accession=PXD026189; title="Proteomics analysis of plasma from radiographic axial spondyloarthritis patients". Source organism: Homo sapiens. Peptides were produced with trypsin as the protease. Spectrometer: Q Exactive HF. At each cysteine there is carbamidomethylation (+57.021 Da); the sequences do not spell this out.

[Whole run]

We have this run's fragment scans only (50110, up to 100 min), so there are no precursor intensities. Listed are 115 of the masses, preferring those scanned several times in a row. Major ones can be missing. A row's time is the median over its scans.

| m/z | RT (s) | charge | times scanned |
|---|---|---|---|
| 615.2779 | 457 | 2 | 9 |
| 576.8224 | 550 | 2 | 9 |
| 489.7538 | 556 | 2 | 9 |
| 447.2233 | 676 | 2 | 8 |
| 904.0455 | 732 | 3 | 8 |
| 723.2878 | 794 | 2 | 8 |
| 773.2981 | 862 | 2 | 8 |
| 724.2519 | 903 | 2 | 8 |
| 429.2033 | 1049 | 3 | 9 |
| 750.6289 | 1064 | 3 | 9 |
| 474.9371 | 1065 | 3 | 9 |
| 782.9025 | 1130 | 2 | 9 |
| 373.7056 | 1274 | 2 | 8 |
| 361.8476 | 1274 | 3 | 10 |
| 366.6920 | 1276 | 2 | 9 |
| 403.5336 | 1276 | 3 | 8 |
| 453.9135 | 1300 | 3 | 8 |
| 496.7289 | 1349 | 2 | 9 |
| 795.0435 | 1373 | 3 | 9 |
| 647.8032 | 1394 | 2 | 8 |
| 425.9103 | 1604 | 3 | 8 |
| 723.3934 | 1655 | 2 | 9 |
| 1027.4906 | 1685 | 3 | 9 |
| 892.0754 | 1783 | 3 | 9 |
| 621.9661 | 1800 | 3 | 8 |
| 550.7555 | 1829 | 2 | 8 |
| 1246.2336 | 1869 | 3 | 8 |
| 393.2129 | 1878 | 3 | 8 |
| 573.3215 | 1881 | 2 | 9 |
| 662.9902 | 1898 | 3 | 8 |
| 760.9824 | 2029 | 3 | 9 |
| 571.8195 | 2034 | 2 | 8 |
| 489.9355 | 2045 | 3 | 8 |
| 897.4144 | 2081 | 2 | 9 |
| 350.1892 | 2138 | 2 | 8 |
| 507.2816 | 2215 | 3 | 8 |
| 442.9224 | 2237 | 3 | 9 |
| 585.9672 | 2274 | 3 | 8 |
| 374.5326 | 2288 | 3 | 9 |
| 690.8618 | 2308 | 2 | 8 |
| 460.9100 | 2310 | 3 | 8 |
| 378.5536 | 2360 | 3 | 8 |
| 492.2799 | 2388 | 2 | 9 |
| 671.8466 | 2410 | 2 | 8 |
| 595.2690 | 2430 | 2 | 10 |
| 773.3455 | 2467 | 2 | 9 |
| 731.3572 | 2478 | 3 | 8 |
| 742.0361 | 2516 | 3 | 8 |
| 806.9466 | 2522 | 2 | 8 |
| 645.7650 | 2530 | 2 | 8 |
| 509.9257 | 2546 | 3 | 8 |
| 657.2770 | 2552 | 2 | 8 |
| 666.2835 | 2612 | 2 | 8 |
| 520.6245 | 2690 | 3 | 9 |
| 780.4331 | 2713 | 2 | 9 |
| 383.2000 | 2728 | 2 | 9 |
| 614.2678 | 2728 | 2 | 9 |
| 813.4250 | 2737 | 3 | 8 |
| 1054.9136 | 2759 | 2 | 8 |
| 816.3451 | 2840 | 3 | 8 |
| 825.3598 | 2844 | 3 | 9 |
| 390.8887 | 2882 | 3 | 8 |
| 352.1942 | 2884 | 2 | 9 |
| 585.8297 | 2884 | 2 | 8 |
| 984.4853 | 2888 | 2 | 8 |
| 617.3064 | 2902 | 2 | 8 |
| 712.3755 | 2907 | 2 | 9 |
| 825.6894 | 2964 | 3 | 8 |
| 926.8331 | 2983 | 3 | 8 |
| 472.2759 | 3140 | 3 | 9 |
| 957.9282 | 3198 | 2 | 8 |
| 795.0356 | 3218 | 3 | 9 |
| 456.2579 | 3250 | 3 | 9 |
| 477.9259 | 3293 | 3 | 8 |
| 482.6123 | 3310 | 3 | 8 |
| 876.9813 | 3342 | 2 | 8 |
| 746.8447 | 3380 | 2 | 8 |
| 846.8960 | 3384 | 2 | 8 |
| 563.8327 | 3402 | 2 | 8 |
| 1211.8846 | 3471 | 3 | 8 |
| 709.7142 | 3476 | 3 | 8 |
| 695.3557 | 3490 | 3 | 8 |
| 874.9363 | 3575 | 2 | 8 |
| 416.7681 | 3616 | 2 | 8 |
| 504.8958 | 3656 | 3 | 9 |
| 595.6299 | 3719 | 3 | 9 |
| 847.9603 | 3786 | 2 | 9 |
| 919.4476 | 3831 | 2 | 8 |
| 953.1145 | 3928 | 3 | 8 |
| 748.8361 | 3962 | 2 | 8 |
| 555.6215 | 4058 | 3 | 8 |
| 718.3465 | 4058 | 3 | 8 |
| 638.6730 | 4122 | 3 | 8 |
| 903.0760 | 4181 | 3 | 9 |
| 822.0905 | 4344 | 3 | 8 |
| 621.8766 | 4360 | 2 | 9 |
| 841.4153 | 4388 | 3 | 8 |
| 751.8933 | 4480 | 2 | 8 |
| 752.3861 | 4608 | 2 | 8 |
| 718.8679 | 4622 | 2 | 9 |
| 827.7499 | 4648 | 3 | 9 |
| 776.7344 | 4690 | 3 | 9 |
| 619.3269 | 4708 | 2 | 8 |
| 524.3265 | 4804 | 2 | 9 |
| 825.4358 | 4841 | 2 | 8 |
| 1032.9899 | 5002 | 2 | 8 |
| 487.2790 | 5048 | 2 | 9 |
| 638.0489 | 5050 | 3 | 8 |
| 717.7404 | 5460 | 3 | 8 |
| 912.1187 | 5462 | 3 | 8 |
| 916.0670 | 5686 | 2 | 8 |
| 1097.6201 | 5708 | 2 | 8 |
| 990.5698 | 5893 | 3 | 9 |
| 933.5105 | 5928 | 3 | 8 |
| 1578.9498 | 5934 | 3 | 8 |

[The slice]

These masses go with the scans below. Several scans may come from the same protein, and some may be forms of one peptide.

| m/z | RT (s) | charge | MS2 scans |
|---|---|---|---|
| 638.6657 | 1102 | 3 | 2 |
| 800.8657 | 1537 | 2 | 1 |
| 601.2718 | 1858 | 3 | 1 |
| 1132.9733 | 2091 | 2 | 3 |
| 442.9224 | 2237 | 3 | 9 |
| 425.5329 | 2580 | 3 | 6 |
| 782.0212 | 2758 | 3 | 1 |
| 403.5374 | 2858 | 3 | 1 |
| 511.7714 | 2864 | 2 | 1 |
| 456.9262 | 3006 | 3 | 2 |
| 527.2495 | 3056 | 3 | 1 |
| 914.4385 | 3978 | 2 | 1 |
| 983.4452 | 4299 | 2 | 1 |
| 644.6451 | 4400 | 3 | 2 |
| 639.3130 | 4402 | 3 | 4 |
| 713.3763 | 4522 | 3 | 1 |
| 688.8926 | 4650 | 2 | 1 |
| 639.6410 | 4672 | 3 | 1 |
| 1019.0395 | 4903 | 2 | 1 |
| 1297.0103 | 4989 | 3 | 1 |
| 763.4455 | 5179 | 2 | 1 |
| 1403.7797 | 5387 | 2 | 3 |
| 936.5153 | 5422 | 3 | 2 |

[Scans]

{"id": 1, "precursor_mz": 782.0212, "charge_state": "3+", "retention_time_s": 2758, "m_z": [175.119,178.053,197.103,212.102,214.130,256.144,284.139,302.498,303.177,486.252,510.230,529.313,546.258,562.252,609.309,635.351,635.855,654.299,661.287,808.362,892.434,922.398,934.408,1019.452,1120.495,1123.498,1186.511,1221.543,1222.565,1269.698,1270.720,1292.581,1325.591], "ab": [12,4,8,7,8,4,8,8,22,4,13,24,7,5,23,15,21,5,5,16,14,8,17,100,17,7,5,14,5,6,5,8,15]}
Peak annotations:
175.119 y1
197.103 b2-17
212.102 PN internal
214.130 b2
256.144 PW-28 internal
284.139 PW internal
303.177 y2
510.230 y8^2
546.258 y4
562.252 b10^2
609.309 b6
654.299 b12-18^2
661.287 y5
808.362 y6
892.434 b8
922.398 y7
1019.452 y8
1120.495 y9
1123.498 b10
1221.543 y10
1292.581 y11
1325.591 b12
Sequences that fit: {"GRP[+15.9949]GPQPWCATTPNFDQDQR": "65%"}
Protein: Coagulation factor XII (F12, P00748), if the peptide is right

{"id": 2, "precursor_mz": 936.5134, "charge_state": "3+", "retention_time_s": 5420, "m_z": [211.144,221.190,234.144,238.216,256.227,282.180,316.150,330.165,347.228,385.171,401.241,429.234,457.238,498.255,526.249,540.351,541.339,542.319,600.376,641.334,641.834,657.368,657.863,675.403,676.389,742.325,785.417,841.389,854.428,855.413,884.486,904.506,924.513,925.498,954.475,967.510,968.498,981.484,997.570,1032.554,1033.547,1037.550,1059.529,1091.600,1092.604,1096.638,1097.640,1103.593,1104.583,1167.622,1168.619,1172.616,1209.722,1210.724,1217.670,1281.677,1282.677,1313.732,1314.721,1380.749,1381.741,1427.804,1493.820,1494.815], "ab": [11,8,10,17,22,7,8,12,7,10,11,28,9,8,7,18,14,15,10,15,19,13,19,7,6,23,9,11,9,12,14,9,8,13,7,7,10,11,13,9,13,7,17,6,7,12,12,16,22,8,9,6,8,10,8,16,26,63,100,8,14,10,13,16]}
Peak annotations:
234.144 y2
282.180 PLA internal
330.165 DIT internal
347.228 y3
385.171 PTAD internal
429.234 N[+0.9840]ILS internal
498.255 PTADL internal
526.249 PLAED internal
540.351 b5
641.334 b12^2
641.834 b12^2 isotope
657.863 y12^2
676.389 y6
904.506 y8
924.513 b9
1033.547 y9
1104.583 y10
1217.670 y11
1281.677 b12
1314.721 y12
1380.749 b13
1427.804 y13
1493.820 b14
1494.815 b14 isotope
Sequences that fit: {"LAQKVPTADLEDVLPLAEDITN[+0.9840]ILSK": "80%"}
Protein: Vitamin D-binding protein (GC, P02774), if the peptide is right

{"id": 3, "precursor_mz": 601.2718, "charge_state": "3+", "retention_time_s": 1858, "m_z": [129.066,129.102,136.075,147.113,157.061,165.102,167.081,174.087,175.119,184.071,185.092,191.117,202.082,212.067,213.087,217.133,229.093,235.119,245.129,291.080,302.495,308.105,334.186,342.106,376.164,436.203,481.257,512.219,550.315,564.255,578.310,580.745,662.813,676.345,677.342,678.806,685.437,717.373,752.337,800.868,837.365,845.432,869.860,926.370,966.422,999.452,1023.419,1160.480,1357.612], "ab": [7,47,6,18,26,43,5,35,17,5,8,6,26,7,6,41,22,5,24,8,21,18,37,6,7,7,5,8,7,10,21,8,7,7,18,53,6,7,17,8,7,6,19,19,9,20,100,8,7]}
Peak annotations:
129.102 y1-18
147.113 y1
174.087 a2
184.071 b2-18
202.082 b2
334.186 PVH internal
481.257 FPVH internal
512.219 y9^2
578.310 PFPVH internal
580.745 y10^2
678.806 y12^2
752.337 y13^2
800.868 y14^2
926.370 y8
1023.419 y9
1160.480 y10
Sequences that fit: {"NSPFPVHPGTAECCTK": "90%"}
Protein: Vitamin D-binding protein (GC, P02774)

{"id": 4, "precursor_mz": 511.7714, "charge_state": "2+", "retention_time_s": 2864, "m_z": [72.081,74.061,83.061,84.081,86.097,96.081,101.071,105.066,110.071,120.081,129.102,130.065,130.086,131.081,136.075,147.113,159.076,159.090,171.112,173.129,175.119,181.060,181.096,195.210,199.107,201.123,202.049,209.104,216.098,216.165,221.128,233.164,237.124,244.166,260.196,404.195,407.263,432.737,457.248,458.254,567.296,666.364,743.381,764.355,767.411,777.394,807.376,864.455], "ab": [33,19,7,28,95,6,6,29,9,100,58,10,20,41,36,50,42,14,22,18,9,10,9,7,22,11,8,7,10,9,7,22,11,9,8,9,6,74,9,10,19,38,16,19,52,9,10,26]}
Peak annotations:
72.081 Imm-V
74.061 Imm-T
84.081 Imm-K-17
86.097 Imm-L/I
120.081 Imm-F
129.102 y1-18
130.086 y1-17
131.081 a2
147.113 y1
159.076 b2
171.112 PT-28 internal
173.129 TV-28 internal
181.096 PT-18 internal
199.107 PT internal
201.123 TV internal
260.196 y2
407.263 y3
432.737 y7^2
567.296 y4
666.364 y5
767.411 y6
864.455 y7
Sequences that fit: {"ASPTVCFLK": "99%"}
Protein: Vitamin D-binding protein (GC, P02774)

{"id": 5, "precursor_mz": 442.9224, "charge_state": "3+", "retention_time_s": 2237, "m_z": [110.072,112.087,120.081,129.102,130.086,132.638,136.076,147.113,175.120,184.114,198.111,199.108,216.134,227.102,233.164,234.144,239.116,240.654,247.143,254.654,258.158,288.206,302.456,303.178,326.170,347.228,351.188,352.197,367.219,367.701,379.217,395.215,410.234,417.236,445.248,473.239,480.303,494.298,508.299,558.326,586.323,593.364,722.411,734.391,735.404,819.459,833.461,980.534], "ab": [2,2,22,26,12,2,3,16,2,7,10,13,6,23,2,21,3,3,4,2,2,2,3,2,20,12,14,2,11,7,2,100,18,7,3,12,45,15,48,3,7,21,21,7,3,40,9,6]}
Peak annotations:
110.072 Imm-H
112.087 Imm-R-17
120.081 Imm-F
129.102 y1-18
130.086 y1-17
147.113 y1
198.111 b3^2
199.108 PE-28 internal
216.134 y2-18
227.102 PE internal
234.144 y2
239.116 TH internal
247.143 VF internal
254.654 b4^2
258.158 b2
303.178 b5^2
326.170 PEV internal
347.228 y3
352.197 THL internal
367.219 a3
367.701 b6^2
395.215 b3
410.234 y7^2
417.236 b7^2
473.239 PEVF internal
480.303 a4
494.298 y4
508.299 b4
586.323 PEVFL internal
593.364 y5
722.411 y6
734.391 b6
819.459 y7
833.461 b7
980.534 b8
Sequences that fit: {"RTHLPEVFLSK": "99%"}
Protein: Vitamin D-binding protein (GC, P02774)

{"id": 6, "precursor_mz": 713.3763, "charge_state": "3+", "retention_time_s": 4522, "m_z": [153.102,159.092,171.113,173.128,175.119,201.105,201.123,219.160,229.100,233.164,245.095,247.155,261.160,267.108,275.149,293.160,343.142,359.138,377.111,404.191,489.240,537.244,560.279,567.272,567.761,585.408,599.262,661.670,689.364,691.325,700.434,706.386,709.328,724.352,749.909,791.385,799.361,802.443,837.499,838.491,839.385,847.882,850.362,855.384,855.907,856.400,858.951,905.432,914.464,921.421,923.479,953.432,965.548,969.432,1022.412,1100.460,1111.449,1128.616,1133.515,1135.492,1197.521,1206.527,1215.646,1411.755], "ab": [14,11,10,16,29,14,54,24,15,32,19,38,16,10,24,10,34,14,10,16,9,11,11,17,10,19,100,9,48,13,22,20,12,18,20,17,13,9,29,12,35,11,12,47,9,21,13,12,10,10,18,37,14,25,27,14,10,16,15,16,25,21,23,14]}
Peak annotations:
175.119 y1
275.149 b2-18
293.160 b2
404.191 b3-18
585.408 y5
661.670 y17^3
700.434 y6
706.386 y12^2
709.328 b6-18
749.909 y13^2
837.499 y7
858.951 y15^2
914.464 y16-18^2
965.548 y8
1128.616 y9
1215.646 y10
1411.755 y12
Sequences that fit: {"[+42.0106]-LHEAFSPVSYQHDLALLR": "80%"}
Protein: Coagulation factor XII (F12, P00748), if the peptide is right

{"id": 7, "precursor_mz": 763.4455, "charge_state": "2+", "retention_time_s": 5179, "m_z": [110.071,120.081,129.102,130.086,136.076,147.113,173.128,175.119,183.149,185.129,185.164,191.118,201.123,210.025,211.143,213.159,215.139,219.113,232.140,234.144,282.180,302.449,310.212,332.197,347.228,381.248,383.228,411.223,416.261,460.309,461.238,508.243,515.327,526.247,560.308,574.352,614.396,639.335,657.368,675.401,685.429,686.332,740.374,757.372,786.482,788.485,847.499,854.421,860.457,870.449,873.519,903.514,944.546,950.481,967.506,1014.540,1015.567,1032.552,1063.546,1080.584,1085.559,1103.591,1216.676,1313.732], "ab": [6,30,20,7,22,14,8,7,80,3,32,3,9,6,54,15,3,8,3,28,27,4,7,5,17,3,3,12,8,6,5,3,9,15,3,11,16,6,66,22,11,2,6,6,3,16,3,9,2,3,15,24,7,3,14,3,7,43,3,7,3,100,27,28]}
Peak annotations:
129.102 y1-18
130.086 y1-17
147.113 y1
173.128 LS-28 internal
183.149 LP-28 internal
185.129 LA internal
185.164 a2
201.123 LS internal
211.143 LP internal
213.159 b2
215.139 IT internal
234.144 y2
282.180 PLA internal
310.212 b3
347.228 y3
411.223 PLAE internal
460.309 y4
526.247 PLAED internal
574.352 y5
639.335 PLAEDI internal
657.368 y12^2
675.401 y6
788.485 y7
903.514 y8
1014.540 y9-18
1032.552 y9
1103.591 y10
1216.676 y11
1313.732 y12
Sequences that fit: {"VLPLAEDITNILSK": "99%"}
Protein: Vitamin D-binding protein (GC, P02774)

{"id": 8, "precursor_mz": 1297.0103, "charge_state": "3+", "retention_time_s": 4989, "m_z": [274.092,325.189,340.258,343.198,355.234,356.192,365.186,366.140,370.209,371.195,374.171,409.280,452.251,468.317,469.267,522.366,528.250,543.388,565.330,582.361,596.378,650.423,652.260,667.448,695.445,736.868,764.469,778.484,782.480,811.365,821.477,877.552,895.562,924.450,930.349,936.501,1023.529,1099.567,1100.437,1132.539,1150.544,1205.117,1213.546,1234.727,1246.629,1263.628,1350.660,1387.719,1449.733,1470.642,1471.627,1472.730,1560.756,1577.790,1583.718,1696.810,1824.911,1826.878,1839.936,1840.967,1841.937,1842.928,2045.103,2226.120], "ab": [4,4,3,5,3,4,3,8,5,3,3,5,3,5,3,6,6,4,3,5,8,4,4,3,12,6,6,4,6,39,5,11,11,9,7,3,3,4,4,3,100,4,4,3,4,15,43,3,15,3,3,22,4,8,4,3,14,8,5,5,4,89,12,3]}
Peak annotations:
764.469 b7-18
782.480 b7
821.477 y6
877.552 b8-18
895.562 b8
1350.660 y24-18^2
1839.936 b17-18
Sequences that fit: {"RLTLQGIISWGSGCGDRNKPGVYTDVAYYLAWIR selected as M+3": "50%", "RLTLQGIISWGSGCGDRN[+0.9840]KPGVYTDVAYYLAWIR selected as M+2": "10%"}
The extra dalton could be deamidation or an isotope peak.
Protein: Coagulation factor XII (F12, P00748), if the peptide is right

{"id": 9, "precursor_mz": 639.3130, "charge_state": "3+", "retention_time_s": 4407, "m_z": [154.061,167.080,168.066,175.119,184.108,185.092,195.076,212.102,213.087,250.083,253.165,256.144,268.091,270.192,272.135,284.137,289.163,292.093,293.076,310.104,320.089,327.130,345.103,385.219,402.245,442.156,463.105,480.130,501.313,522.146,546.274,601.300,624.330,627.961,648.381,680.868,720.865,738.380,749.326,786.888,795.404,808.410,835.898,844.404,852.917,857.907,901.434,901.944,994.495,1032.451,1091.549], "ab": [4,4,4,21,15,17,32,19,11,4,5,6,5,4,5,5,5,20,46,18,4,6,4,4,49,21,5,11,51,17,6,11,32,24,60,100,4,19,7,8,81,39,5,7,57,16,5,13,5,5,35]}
Peak annotations:
175.119 y1
184.108 a2
185.092 PD-28 internal
195.076 b2-17
212.102 b2
213.087 PD internal
256.144 PW-28 internal
270.192 IR internal
272.135 y2-17
284.137 PW internal
289.163 y2
310.104 b3-17
327.130 b3
345.103 DND internal
385.219 y3-17
402.245 y3
442.156 PDND internal
501.313 y4
546.274 y8^2
601.300 y14^3
624.330 y9^2
648.381 y5
680.868 y10^2
738.380 y11^2
749.326 b12-17^2
786.888 y12-17^2
795.404 y12^2
808.410 y6
844.404 y13-17^2
852.917 y13^2
901.434 y14^2
994.495 y7
1091.549 y8
Sequences that fit: {"NPDNDIRPWCFVLNR": "99%"}
Protein: Coagulation factor XII (F12, P00748)

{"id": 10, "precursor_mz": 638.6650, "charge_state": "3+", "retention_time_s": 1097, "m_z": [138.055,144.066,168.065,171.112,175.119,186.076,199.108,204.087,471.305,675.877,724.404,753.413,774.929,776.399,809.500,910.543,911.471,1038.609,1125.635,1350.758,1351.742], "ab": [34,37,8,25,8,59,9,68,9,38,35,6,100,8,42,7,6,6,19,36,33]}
Peak annotations:
138.055 HexNAc fragment
144.066 HexNAc fragment
168.065 HexNAc-2H2O
171.112 a2
175.119 y1
186.076 HexNAc-H2O
199.108 b2
204.087 HexNAc
471.305 y4
675.877 y13^2
724.404 y14^2
774.929 Y0^2
809.500 y8
910.543 y9
1038.609 y10
1125.635 y11
1350.758 y13
Sequences that fit: {"TPPQSQTPGALPAKR, carrying O-linked sugar of composition HexNAc1Hex1 (+365.132 Da) at an undetermined site": "90%"}
Protein: Coagulation factor XII (F12, P00748)

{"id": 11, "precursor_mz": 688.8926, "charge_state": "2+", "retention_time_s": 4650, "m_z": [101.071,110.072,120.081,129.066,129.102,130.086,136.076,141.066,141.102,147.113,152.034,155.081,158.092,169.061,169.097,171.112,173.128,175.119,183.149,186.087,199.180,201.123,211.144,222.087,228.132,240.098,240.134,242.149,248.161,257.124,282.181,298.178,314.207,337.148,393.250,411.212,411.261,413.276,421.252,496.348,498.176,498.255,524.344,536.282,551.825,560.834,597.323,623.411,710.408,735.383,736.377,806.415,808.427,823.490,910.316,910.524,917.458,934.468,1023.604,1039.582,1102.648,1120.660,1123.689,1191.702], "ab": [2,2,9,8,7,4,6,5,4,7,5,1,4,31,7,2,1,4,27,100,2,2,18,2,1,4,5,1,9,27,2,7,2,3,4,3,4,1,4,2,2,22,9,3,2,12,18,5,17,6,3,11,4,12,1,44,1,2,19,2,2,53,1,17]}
Peak annotations:
101.071 Imm-Q
129.102 y1-18
130.086 y1-17
136.076 Imm-Y
141.102 AP-28 internal
147.113 y1
158.092 a2
169.061 b2-17
169.097 AP internal
173.128 LS-28 internal
183.149 PL-28 internal
186.087 b2
201.123 LS internal
211.144 PL internal
240.098 b3-17
248.161 y2
257.124 b3
282.181 APL internal
298.178 PLS internal
314.207 LSL internal
337.148 b4-17
411.261 PLSL internal
413.276 SLLV internal
498.255 y4
524.344 PLSLL internal
536.282 b6-18
551.825 y10-18^2
560.834 y10^2
597.323 y5
623.411 PLSLLV internal
710.408 y6
823.490 y7
910.524 y8
1023.604 y9
1102.648 y10-18
1120.660 y10
1191.702 y11
Sequences that fit: {"GQAPLSLLVSYTK": "99%"}
Protein: Vitamin D-binding protein (GC, P02774)

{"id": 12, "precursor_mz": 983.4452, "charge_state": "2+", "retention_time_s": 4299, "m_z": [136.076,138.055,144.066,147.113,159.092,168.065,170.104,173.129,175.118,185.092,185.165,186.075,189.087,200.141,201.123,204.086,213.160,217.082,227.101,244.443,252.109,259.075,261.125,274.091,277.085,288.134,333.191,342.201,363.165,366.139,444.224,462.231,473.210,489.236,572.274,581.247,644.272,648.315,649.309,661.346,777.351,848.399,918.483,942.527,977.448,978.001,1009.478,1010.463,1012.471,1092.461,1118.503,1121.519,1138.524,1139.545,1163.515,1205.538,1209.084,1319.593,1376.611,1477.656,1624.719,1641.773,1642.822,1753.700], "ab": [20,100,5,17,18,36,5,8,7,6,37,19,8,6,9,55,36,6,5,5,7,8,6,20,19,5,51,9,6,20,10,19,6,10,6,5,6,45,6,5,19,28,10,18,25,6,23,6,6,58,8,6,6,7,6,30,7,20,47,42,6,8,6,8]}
Peak annotations:
147.113 y1
159.092 Imm-W
185.165 a2
213.160 b2
259.075 EM[+15.9949]-18 internal
277.085 EM[+15.9949] internal
333.191 y2
342.201 b3
444.224 y3-18
462.231 y3
489.236 b4
572.274 b5-18
648.315 y4
777.351 y5
848.399 y6
977.448 y7
1092.461 y8
1118.503 b10
1205.538 y9
1319.593 y10
1376.611 y11
1477.656 y12
1624.719 y13
Sequences that fit: {"VLEM[+15.9949]TGNIDEAEWEWK": "99%"}
Protein: Cholinesterase (BCHE, P06276)

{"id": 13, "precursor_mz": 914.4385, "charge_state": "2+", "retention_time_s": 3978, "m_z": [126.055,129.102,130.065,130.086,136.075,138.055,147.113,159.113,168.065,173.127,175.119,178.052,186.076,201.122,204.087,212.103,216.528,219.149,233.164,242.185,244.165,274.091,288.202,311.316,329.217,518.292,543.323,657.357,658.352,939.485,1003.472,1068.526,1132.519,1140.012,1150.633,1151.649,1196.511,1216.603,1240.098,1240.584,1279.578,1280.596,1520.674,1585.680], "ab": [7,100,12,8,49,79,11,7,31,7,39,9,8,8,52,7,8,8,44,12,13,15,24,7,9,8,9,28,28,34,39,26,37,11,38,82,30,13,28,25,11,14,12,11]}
Peak annotations: nothing assigned
Sequences that fit: none found

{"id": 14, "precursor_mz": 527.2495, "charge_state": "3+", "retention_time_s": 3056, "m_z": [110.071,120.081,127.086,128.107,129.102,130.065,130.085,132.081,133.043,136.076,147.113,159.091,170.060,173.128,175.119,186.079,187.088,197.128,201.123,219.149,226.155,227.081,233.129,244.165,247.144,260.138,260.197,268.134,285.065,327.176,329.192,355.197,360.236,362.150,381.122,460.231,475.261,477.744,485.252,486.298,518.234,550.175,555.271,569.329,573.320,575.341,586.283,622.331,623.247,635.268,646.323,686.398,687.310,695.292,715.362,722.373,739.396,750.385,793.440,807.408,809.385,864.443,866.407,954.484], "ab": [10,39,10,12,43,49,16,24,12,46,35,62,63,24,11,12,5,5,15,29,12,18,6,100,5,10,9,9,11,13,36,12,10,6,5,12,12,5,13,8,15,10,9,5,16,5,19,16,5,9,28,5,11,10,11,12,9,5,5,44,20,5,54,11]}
Peak annotations:
129.102 y1-18
130.085 y1-17
133.043 Imm-C(cam)
136.076 Imm-Y
147.113 y1
159.091 Imm-W
226.155 y2-18
244.165 y2
355.197 y3-18
381.122 GYC internal
518.234 y8-17^2
646.323 y5
809.385 y6
866.407 y7
Sequences that fit: {"QDQRWGYCLEPK": "99%"}
Protein: Coagulation factor XII (F12, P00748)

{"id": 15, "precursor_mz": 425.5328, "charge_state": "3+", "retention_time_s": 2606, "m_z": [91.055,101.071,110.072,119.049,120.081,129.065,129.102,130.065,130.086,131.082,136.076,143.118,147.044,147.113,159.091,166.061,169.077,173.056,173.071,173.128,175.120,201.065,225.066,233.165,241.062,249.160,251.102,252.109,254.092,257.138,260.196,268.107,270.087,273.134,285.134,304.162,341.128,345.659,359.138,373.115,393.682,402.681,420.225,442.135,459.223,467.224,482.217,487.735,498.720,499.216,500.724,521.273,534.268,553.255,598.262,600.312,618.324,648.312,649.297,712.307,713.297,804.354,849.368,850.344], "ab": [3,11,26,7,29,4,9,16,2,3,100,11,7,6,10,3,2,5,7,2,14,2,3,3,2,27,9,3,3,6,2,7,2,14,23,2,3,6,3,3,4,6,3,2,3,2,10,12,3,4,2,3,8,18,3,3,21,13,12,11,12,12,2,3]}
Peak annotations:
110.072 Imm-H
120.081 Imm-F
159.091 Imm-W
175.120 y1
252.109 GGH internal
273.134 a2
341.128 b3-17
345.659 y5^2
402.681 y7^2
459.223 y8^2
482.217 y3
487.735 y9^2
553.255 y4
804.354 y7
Sequences that fit: {"NWGLGGHAFCR": "99%"}
Protein: Coagulation factor XII (F12, P00748)

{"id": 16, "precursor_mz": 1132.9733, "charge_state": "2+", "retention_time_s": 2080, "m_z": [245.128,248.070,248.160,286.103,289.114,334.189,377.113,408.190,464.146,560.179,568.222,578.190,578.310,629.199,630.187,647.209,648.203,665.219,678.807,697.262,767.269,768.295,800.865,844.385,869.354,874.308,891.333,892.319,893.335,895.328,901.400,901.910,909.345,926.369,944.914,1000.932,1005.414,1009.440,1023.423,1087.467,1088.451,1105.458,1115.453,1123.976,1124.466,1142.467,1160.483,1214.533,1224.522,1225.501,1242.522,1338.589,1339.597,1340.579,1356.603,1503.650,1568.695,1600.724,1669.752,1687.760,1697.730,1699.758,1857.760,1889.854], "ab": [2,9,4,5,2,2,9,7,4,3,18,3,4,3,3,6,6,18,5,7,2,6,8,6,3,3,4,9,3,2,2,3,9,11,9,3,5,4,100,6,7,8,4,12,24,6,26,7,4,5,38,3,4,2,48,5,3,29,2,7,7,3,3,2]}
Compared with scan 3, the neutral mass is about 463.14 Da heavier. Recurring here: that scan's y8, y9, y10, y12^2 and y14^2. Moved by the same mass: scan 3's b2 to 665.219 (b6 here).
Peak annotations:
245.128 PF internal
248.070 b2
248.160 y2
289.114 SNS internal
334.189 PVH internal
377.113 b3
408.190 y3
464.146 b4
560.179 b5-18
568.222 y4
578.190 b5
578.310 PFPVH internal
647.209 b6-18
648.203 b6-17
665.219 b6
678.807 y12^2
697.262 y5
768.295 y6
800.865 y14^2
844.385 y15^2
869.354 y7
891.333 b8-18
892.319 b8-17
901.400 y16^2
909.345 b8
926.369 y8
944.914 y17^2
1000.932 y18-17^2
1005.414 y9-18
1009.440 y18^2
1023.423 y9
1087.467 b10-18
1088.451 b10-17
1105.458 b10
1123.976 p-18^2
1124.466 p-17^2
1142.467 y10-18
1160.483 y10
1214.533 a11
1224.522 b11-18
1225.501 b11-17
1242.522 b11
1338.589 y12-18
1339.597 y12-18 isotope
1356.603 y12
1503.650 y13
1568.695 b15
1600.724 y14
1669.752 y15-18
1687.760 y15
1697.730 b16
1857.760 b17
Sequences that fit: {"SCESNSPFPVHPGTAECCTK": "99%"}
Protein: Vitamin D-binding protein (GC, P02774)

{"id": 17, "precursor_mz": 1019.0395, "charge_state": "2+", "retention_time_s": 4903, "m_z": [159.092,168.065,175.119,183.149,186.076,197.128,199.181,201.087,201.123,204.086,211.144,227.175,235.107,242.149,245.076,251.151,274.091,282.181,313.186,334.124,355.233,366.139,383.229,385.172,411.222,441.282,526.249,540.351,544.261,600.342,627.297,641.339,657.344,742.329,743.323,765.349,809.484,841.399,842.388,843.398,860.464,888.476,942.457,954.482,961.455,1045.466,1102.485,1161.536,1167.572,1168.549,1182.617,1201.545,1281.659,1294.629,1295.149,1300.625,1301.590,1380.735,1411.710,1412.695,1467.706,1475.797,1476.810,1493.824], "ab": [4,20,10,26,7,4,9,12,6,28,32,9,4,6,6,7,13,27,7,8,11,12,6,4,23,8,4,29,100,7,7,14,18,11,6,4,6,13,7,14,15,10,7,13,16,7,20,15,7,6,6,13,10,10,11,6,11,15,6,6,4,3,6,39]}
Peak annotations:
245.076 y2-18
282.181 PLA internal
313.186 b3
334.124 y3
385.172 PTAD internal
411.222 PLAE internal
441.282 b4
526.249 y5-18
540.351 b5
544.261 y5
627.297 PTADLE internal
641.339 b12^2
657.344 y6
809.484 b8
1281.659 b12
1380.735 b13
1475.797 b14-18
1476.810 b14-17
1493.824 b14
Sequences that fit: {"LAQKVPTADLEDVLPLAED": "90%"}
Protein: Vitamin D-binding protein (GC, P02774)

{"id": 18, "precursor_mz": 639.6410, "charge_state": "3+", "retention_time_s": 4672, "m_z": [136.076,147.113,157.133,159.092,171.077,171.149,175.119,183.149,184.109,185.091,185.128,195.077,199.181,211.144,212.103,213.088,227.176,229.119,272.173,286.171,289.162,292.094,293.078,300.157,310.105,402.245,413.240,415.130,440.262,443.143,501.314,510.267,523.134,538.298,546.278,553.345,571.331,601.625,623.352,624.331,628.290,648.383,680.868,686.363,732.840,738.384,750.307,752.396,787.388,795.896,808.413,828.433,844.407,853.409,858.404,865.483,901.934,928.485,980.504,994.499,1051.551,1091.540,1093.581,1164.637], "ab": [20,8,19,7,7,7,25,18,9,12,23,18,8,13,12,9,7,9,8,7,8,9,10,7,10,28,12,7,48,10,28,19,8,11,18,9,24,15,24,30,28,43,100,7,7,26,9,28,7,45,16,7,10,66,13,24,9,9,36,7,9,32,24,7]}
Against scan 9, the neutral mass is about 0.98 Da heavier. Recurring here: that scan's y5, y6, y7, y8, y8^2, y9^2, y10^2 and y11^2. Shifted by that mass, divided by the ion's charge: scan 9's y12^2 to 795.896, y13^2 to 853.409, y14^2 to 901.934, y14^3 to 601.625.
Peak annotations:
159.092 Imm-W
175.119 y1
184.109 a2
185.091 PD-28 internal
195.077 b2-17
212.103 b2
213.088 PD internal
229.119 DI internal
289.162 y2
310.105 b3-17
402.245 y3
443.143 PDN[+0.9840]D internal
501.314 y4
546.278 y8^2
601.625 y14^3
624.331 y9^2
648.383 y5
680.868 y10^2
738.384 y11^2
787.388 y12-17^2
795.896 y12^2
808.413 y6
844.407 y13-18^2
853.409 y13^2
901.934 y14^2
994.499 y7
1091.540 y8
Sequences that fit: {"NPDN[+0.9840]DIRPWCFVLNR": "99%"}
Protein: Coagulation factor XII (F12, P00748)

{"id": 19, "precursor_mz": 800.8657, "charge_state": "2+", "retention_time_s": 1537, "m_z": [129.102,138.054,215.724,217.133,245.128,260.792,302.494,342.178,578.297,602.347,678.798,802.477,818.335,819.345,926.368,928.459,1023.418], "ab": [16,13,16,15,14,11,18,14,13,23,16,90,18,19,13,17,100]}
Relative to scan 3, the neutral mass is about 201.08 Da lighter. The peaks in common include scan 3's y8, y9 and y12^2.
Peak annotations:
129.102 y1-18
217.133 a2
245.128 b2
342.178 b3
578.297 b5
678.798 y12^2
926.368 y8
1023.418 y9
Sequences that fit: {"PFPVHPGTAECCTK": "90%"}
Protein: Vitamin D-binding protein (GC, P02774)

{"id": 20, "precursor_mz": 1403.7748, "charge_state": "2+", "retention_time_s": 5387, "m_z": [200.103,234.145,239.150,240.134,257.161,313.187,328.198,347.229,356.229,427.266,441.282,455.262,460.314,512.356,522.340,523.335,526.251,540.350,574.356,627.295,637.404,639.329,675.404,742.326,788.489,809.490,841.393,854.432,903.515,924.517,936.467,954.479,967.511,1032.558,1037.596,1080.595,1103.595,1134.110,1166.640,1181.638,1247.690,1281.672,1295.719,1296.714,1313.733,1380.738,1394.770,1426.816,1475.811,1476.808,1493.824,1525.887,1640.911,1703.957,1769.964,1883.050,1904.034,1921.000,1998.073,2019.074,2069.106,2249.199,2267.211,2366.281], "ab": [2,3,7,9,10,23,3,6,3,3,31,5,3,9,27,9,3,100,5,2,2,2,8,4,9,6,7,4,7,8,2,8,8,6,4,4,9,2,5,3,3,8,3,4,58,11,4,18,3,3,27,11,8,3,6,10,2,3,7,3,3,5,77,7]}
Against scan 17, this peptide measures about 769.47 Da heavier. Shared peaks include scan 17's b3, b4, b5, b8, b12, b13 and b14. Shifted by that mass: scan 17's y3 to 1103.595 (y10 here), y5 to 1313.733 (y12 here), y6 to 1426.816 (y13 here).
Peak annotations:
200.103 AQ internal
234.145 y2
257.161 QK internal
313.187 b3
328.198 AQK internal
347.229 y3
356.229 QKV internal
427.266 AQKV internal
441.282 b4
460.314 y4
512.356 a5
522.340 b5-18
526.251 PLAED internal
540.350 b5
574.356 y5
627.295 PTADLE internal
637.404 b6
675.404 y6
788.489 y7
809.490 b8
903.515 y8
924.517 b9
1032.558 y9
1037.596 b10
1103.595 y10
1134.110 y21^2
1166.640 b11
1247.690 y23^2
1281.672 b12
1295.719 y12-18
1296.714 y12-17
1313.733 y12
1380.738 b13
1394.770 p-18^2
1426.816 y13
1475.811 b14-18
1476.808 b14-17
1493.824 b14
1525.887 y14
1640.911 y15
1703.957 b16
1769.964 y16
1883.050 y17
1904.034 b18
1998.073 y18
2019.074 b19
2069.106 y19
2249.199 y21-18
2267.211 y21
2366.281 y22
Sequences that fit: {"LAQKVPTADLEDVLPLAEDITNILSK": "99%"}
Protein: Vitamin D-binding protein (GC, P02774)

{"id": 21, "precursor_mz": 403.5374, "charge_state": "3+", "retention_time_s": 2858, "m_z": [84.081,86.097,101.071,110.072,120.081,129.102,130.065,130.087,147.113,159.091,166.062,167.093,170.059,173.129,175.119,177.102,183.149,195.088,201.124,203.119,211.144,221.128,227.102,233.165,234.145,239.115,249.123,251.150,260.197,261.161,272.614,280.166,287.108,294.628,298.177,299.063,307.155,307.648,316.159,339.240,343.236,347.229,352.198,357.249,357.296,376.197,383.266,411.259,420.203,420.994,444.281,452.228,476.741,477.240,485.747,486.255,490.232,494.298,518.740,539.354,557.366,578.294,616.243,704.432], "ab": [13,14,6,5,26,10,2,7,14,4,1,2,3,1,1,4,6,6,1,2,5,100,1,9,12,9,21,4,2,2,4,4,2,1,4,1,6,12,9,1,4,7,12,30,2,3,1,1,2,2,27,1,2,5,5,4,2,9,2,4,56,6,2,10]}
Compared with scan 5, the neutral mass is about 118.15 Da lighter. The peaks in common include scan 5's y1, y2, y3 and y4. Moved by the same mass: scan 5's b6 to 616.243 (b5 here).
Peak annotations:
84.081 Imm-K-17
86.097 Imm-L/I
110.072 Imm-H
120.081 Imm-F
129.102 y1-18
130.087 y1-17
147.113 y1
234.145 y2
239.115 b2
347.229 y3
352.198 b3
420.203 y7-18^2
476.741 y8-18^2
477.240 y8-17^2
485.747 y8^2
494.298 y4
616.243 b5
Sequences that fit: {"THLPEVFLSK + a calcium ion in place of two protons (+37.947 Da) (site open)": "90%"}
Protein: Vitamin D-binding protein (GC, P02774)

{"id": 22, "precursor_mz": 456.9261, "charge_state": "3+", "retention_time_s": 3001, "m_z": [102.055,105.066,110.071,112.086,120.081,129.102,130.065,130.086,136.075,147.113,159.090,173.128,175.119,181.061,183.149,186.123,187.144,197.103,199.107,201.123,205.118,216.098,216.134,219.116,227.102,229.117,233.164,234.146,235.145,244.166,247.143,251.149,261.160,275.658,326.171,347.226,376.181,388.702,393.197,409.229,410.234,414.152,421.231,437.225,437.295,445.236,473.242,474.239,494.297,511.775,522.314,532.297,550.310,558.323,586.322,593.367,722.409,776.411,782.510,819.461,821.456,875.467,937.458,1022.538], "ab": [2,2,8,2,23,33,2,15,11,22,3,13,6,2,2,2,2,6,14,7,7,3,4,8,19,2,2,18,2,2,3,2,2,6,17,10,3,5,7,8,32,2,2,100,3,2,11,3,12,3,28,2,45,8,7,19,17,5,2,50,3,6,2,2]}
Compared with scan 5, this peptide measures about 42.01 Da heavier. The peaks in common include scan 5's y1, y2, y3, y4, y5, y6, y7 and y7^2. Shifted by that mass, divided by the ion's charge: that scan's b3 to 437.225, b3^2 to 219.116, b4 to 550.310, b4^2 to 275.658, b6 to 776.411.
Peak annotations:
102.055 Imm-E
110.071 Imm-H
112.086 Imm-R-17
120.081 Imm-F
129.102 y1-18
130.086 y1-17
147.113 y1
173.128 LS-28 internal
199.107 PE-28 internal
201.123 LS internal
216.134 y2-18
219.116 b3^2
227.102 PE internal
229.117 EV internal
233.164 FL-28 internal
234.146 y2
247.143 VF internal
251.149 HL internal
261.160 FL internal
275.658 b4^2
326.171 PEV internal
347.226 y3
388.702 b6^2
409.229 a3
410.234 y7^2
437.225 b3
473.242 PEVF internal
494.297 y4
511.775 b8^2
522.314 a4
532.297 b4-18
550.310 b4
586.322 PEVFL internal
593.367 y5
722.409 y6
776.411 b6
819.461 y7
875.467 b7
1022.538 b8
Sequences that fit: {"[+42.0106]-RTHLPEVFLSK": "85%"}
Protein: Vitamin D-binding protein (GC, P02774)

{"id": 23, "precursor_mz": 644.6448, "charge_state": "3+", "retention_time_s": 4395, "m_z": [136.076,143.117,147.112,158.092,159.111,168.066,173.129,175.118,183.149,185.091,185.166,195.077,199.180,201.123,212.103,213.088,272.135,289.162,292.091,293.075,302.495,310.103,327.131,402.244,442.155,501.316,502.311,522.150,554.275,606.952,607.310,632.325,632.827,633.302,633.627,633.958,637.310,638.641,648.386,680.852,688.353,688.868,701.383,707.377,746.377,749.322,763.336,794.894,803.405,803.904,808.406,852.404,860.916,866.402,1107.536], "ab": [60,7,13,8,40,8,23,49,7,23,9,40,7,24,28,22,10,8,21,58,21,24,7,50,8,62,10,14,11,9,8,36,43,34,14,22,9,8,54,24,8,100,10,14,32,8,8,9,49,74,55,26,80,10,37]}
Against scan 9, the neutral mass is about 16.00 Da heavier. The peaks in common include scan 9's b2, b3, y1, y2, y3, y4, y5 and y6. Shifted by that mass, divided by the ion's charge: scan 9's y8 to 1107.536, y8^2 to 554.275, y9^2 to 632.325, y10^2 to 688.868, y11^2 to 746.377.
Peak annotations:
158.092 y1-17
175.118 y1
185.091 PD-28 internal
195.077 b2-17
212.103 b2
213.088 PD internal
272.135 y2-17
289.162 y2
310.103 b3-17
327.131 b3
402.244 y3
442.155 PDND internal
501.316 y4
554.275 y8^2
632.325 y9^2
632.827 y9^2 isotope
638.641 p-18^3
648.386 y5
688.868 y10^2
746.377 y11^2
794.894 y12-17^2
803.405 y12^2
803.904 y12^2 isotope
808.406 y6
852.404 y13-17^2
860.916 y13^2
1107.536 y8
Sequences that fit: {"NPDNDIRPW[+15.9949]CFVLNR": "70%", "NPDNDIRP[+15.9949]WCFVLNR": "5%"}
Too few site-determining ions to place the modification firmly.
Protein: Coagulation factor XII (F12, P00748), if the peptide is right

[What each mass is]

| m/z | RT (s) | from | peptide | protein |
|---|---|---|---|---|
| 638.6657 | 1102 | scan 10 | TPPQSQTPGALPAKR with O-linked sugar of composition HexNAc1Hex1 (+365.132 Da); the site is not settled | F12 |
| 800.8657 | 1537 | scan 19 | PFPVHPGTAECCTK | GC |
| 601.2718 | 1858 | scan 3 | NSPFPVHPGTAECCTK | GC |
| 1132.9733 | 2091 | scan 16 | SCESNSPFPVHPGTAECCTK | GC |
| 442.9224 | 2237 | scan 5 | RTHLPEVFLSK | GC |
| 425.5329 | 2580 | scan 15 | NWGLGGHAFCR | F12 |
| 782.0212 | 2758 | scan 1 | GRP[+15.9949]GPQPWCATTPNFDQDQR (uncertain) | F12, if the peptide is right |
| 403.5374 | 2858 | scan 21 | THLPEVFLSK, carrying a calcium ion in place of two protons (+37.947 Da) at an undetermined site | GC |
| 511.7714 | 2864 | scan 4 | ASPTVCFLK | GC |
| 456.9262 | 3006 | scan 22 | [+42.0106]-RTHLPEVFLSK | GC |
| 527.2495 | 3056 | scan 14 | QDQRWGYCLEPK | F12 |
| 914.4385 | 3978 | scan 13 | unlabelled | - |
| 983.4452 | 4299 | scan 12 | VLEM[+15.9949]TGNIDEAEWEWK | BCHE |
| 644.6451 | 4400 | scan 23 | NPDNDIRPW[+15.9949]CFVLNR (uncertain) | F12, if the peptide is right |
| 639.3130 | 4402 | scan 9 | NPDNDIRPWCFVLNR | F12 |
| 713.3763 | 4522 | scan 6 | [+42.0106]-LHEAFSPVSYQHDLALLR (uncertain) | F12, if the peptide is right |
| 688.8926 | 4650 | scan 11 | GQAPLSLLVSYTK | GC |
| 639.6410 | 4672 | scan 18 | NPDN[+0.9840]DIRPWCFVLNR | F12 |
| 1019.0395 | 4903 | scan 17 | LAQKVPTADLEDVLPLAED | GC |
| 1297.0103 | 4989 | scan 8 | RLTLQGIISWGSGCGDRNKPGVYTDVAYYLAWIR selected as M+3 (uncertain) | F12, if the peptide is right |
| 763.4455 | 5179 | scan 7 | VLPLAEDITNILSK | GC |
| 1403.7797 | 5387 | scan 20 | LAQKVPTADLEDVLPLAEDITNILSK | GC |
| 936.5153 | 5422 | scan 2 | LAQKVPTADLEDVLPLAEDITN[+0.9840]ILSK (uncertain) | GC, if the peptide is right |

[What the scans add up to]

- Scans 3, 4, 5, 7, 11, 16, 17, 19, 20, 21 and 22: 10 peptides of Vitamin D-binding protein (GC, P02774). These scans cover residues 95-114, 168-180, 193-201, 239-264 and 353-363 of its 474 residues. Scan 2 may belong here too.
- Scans 9, 10, 14, 15 and 18: 4 peptides of Coagulation factor XII (F12, P00748). These scans cover residues 81-92, 257-282 and 331-345 of its 615 residues. Scans 1, 6, 8 and 23 may belong here too.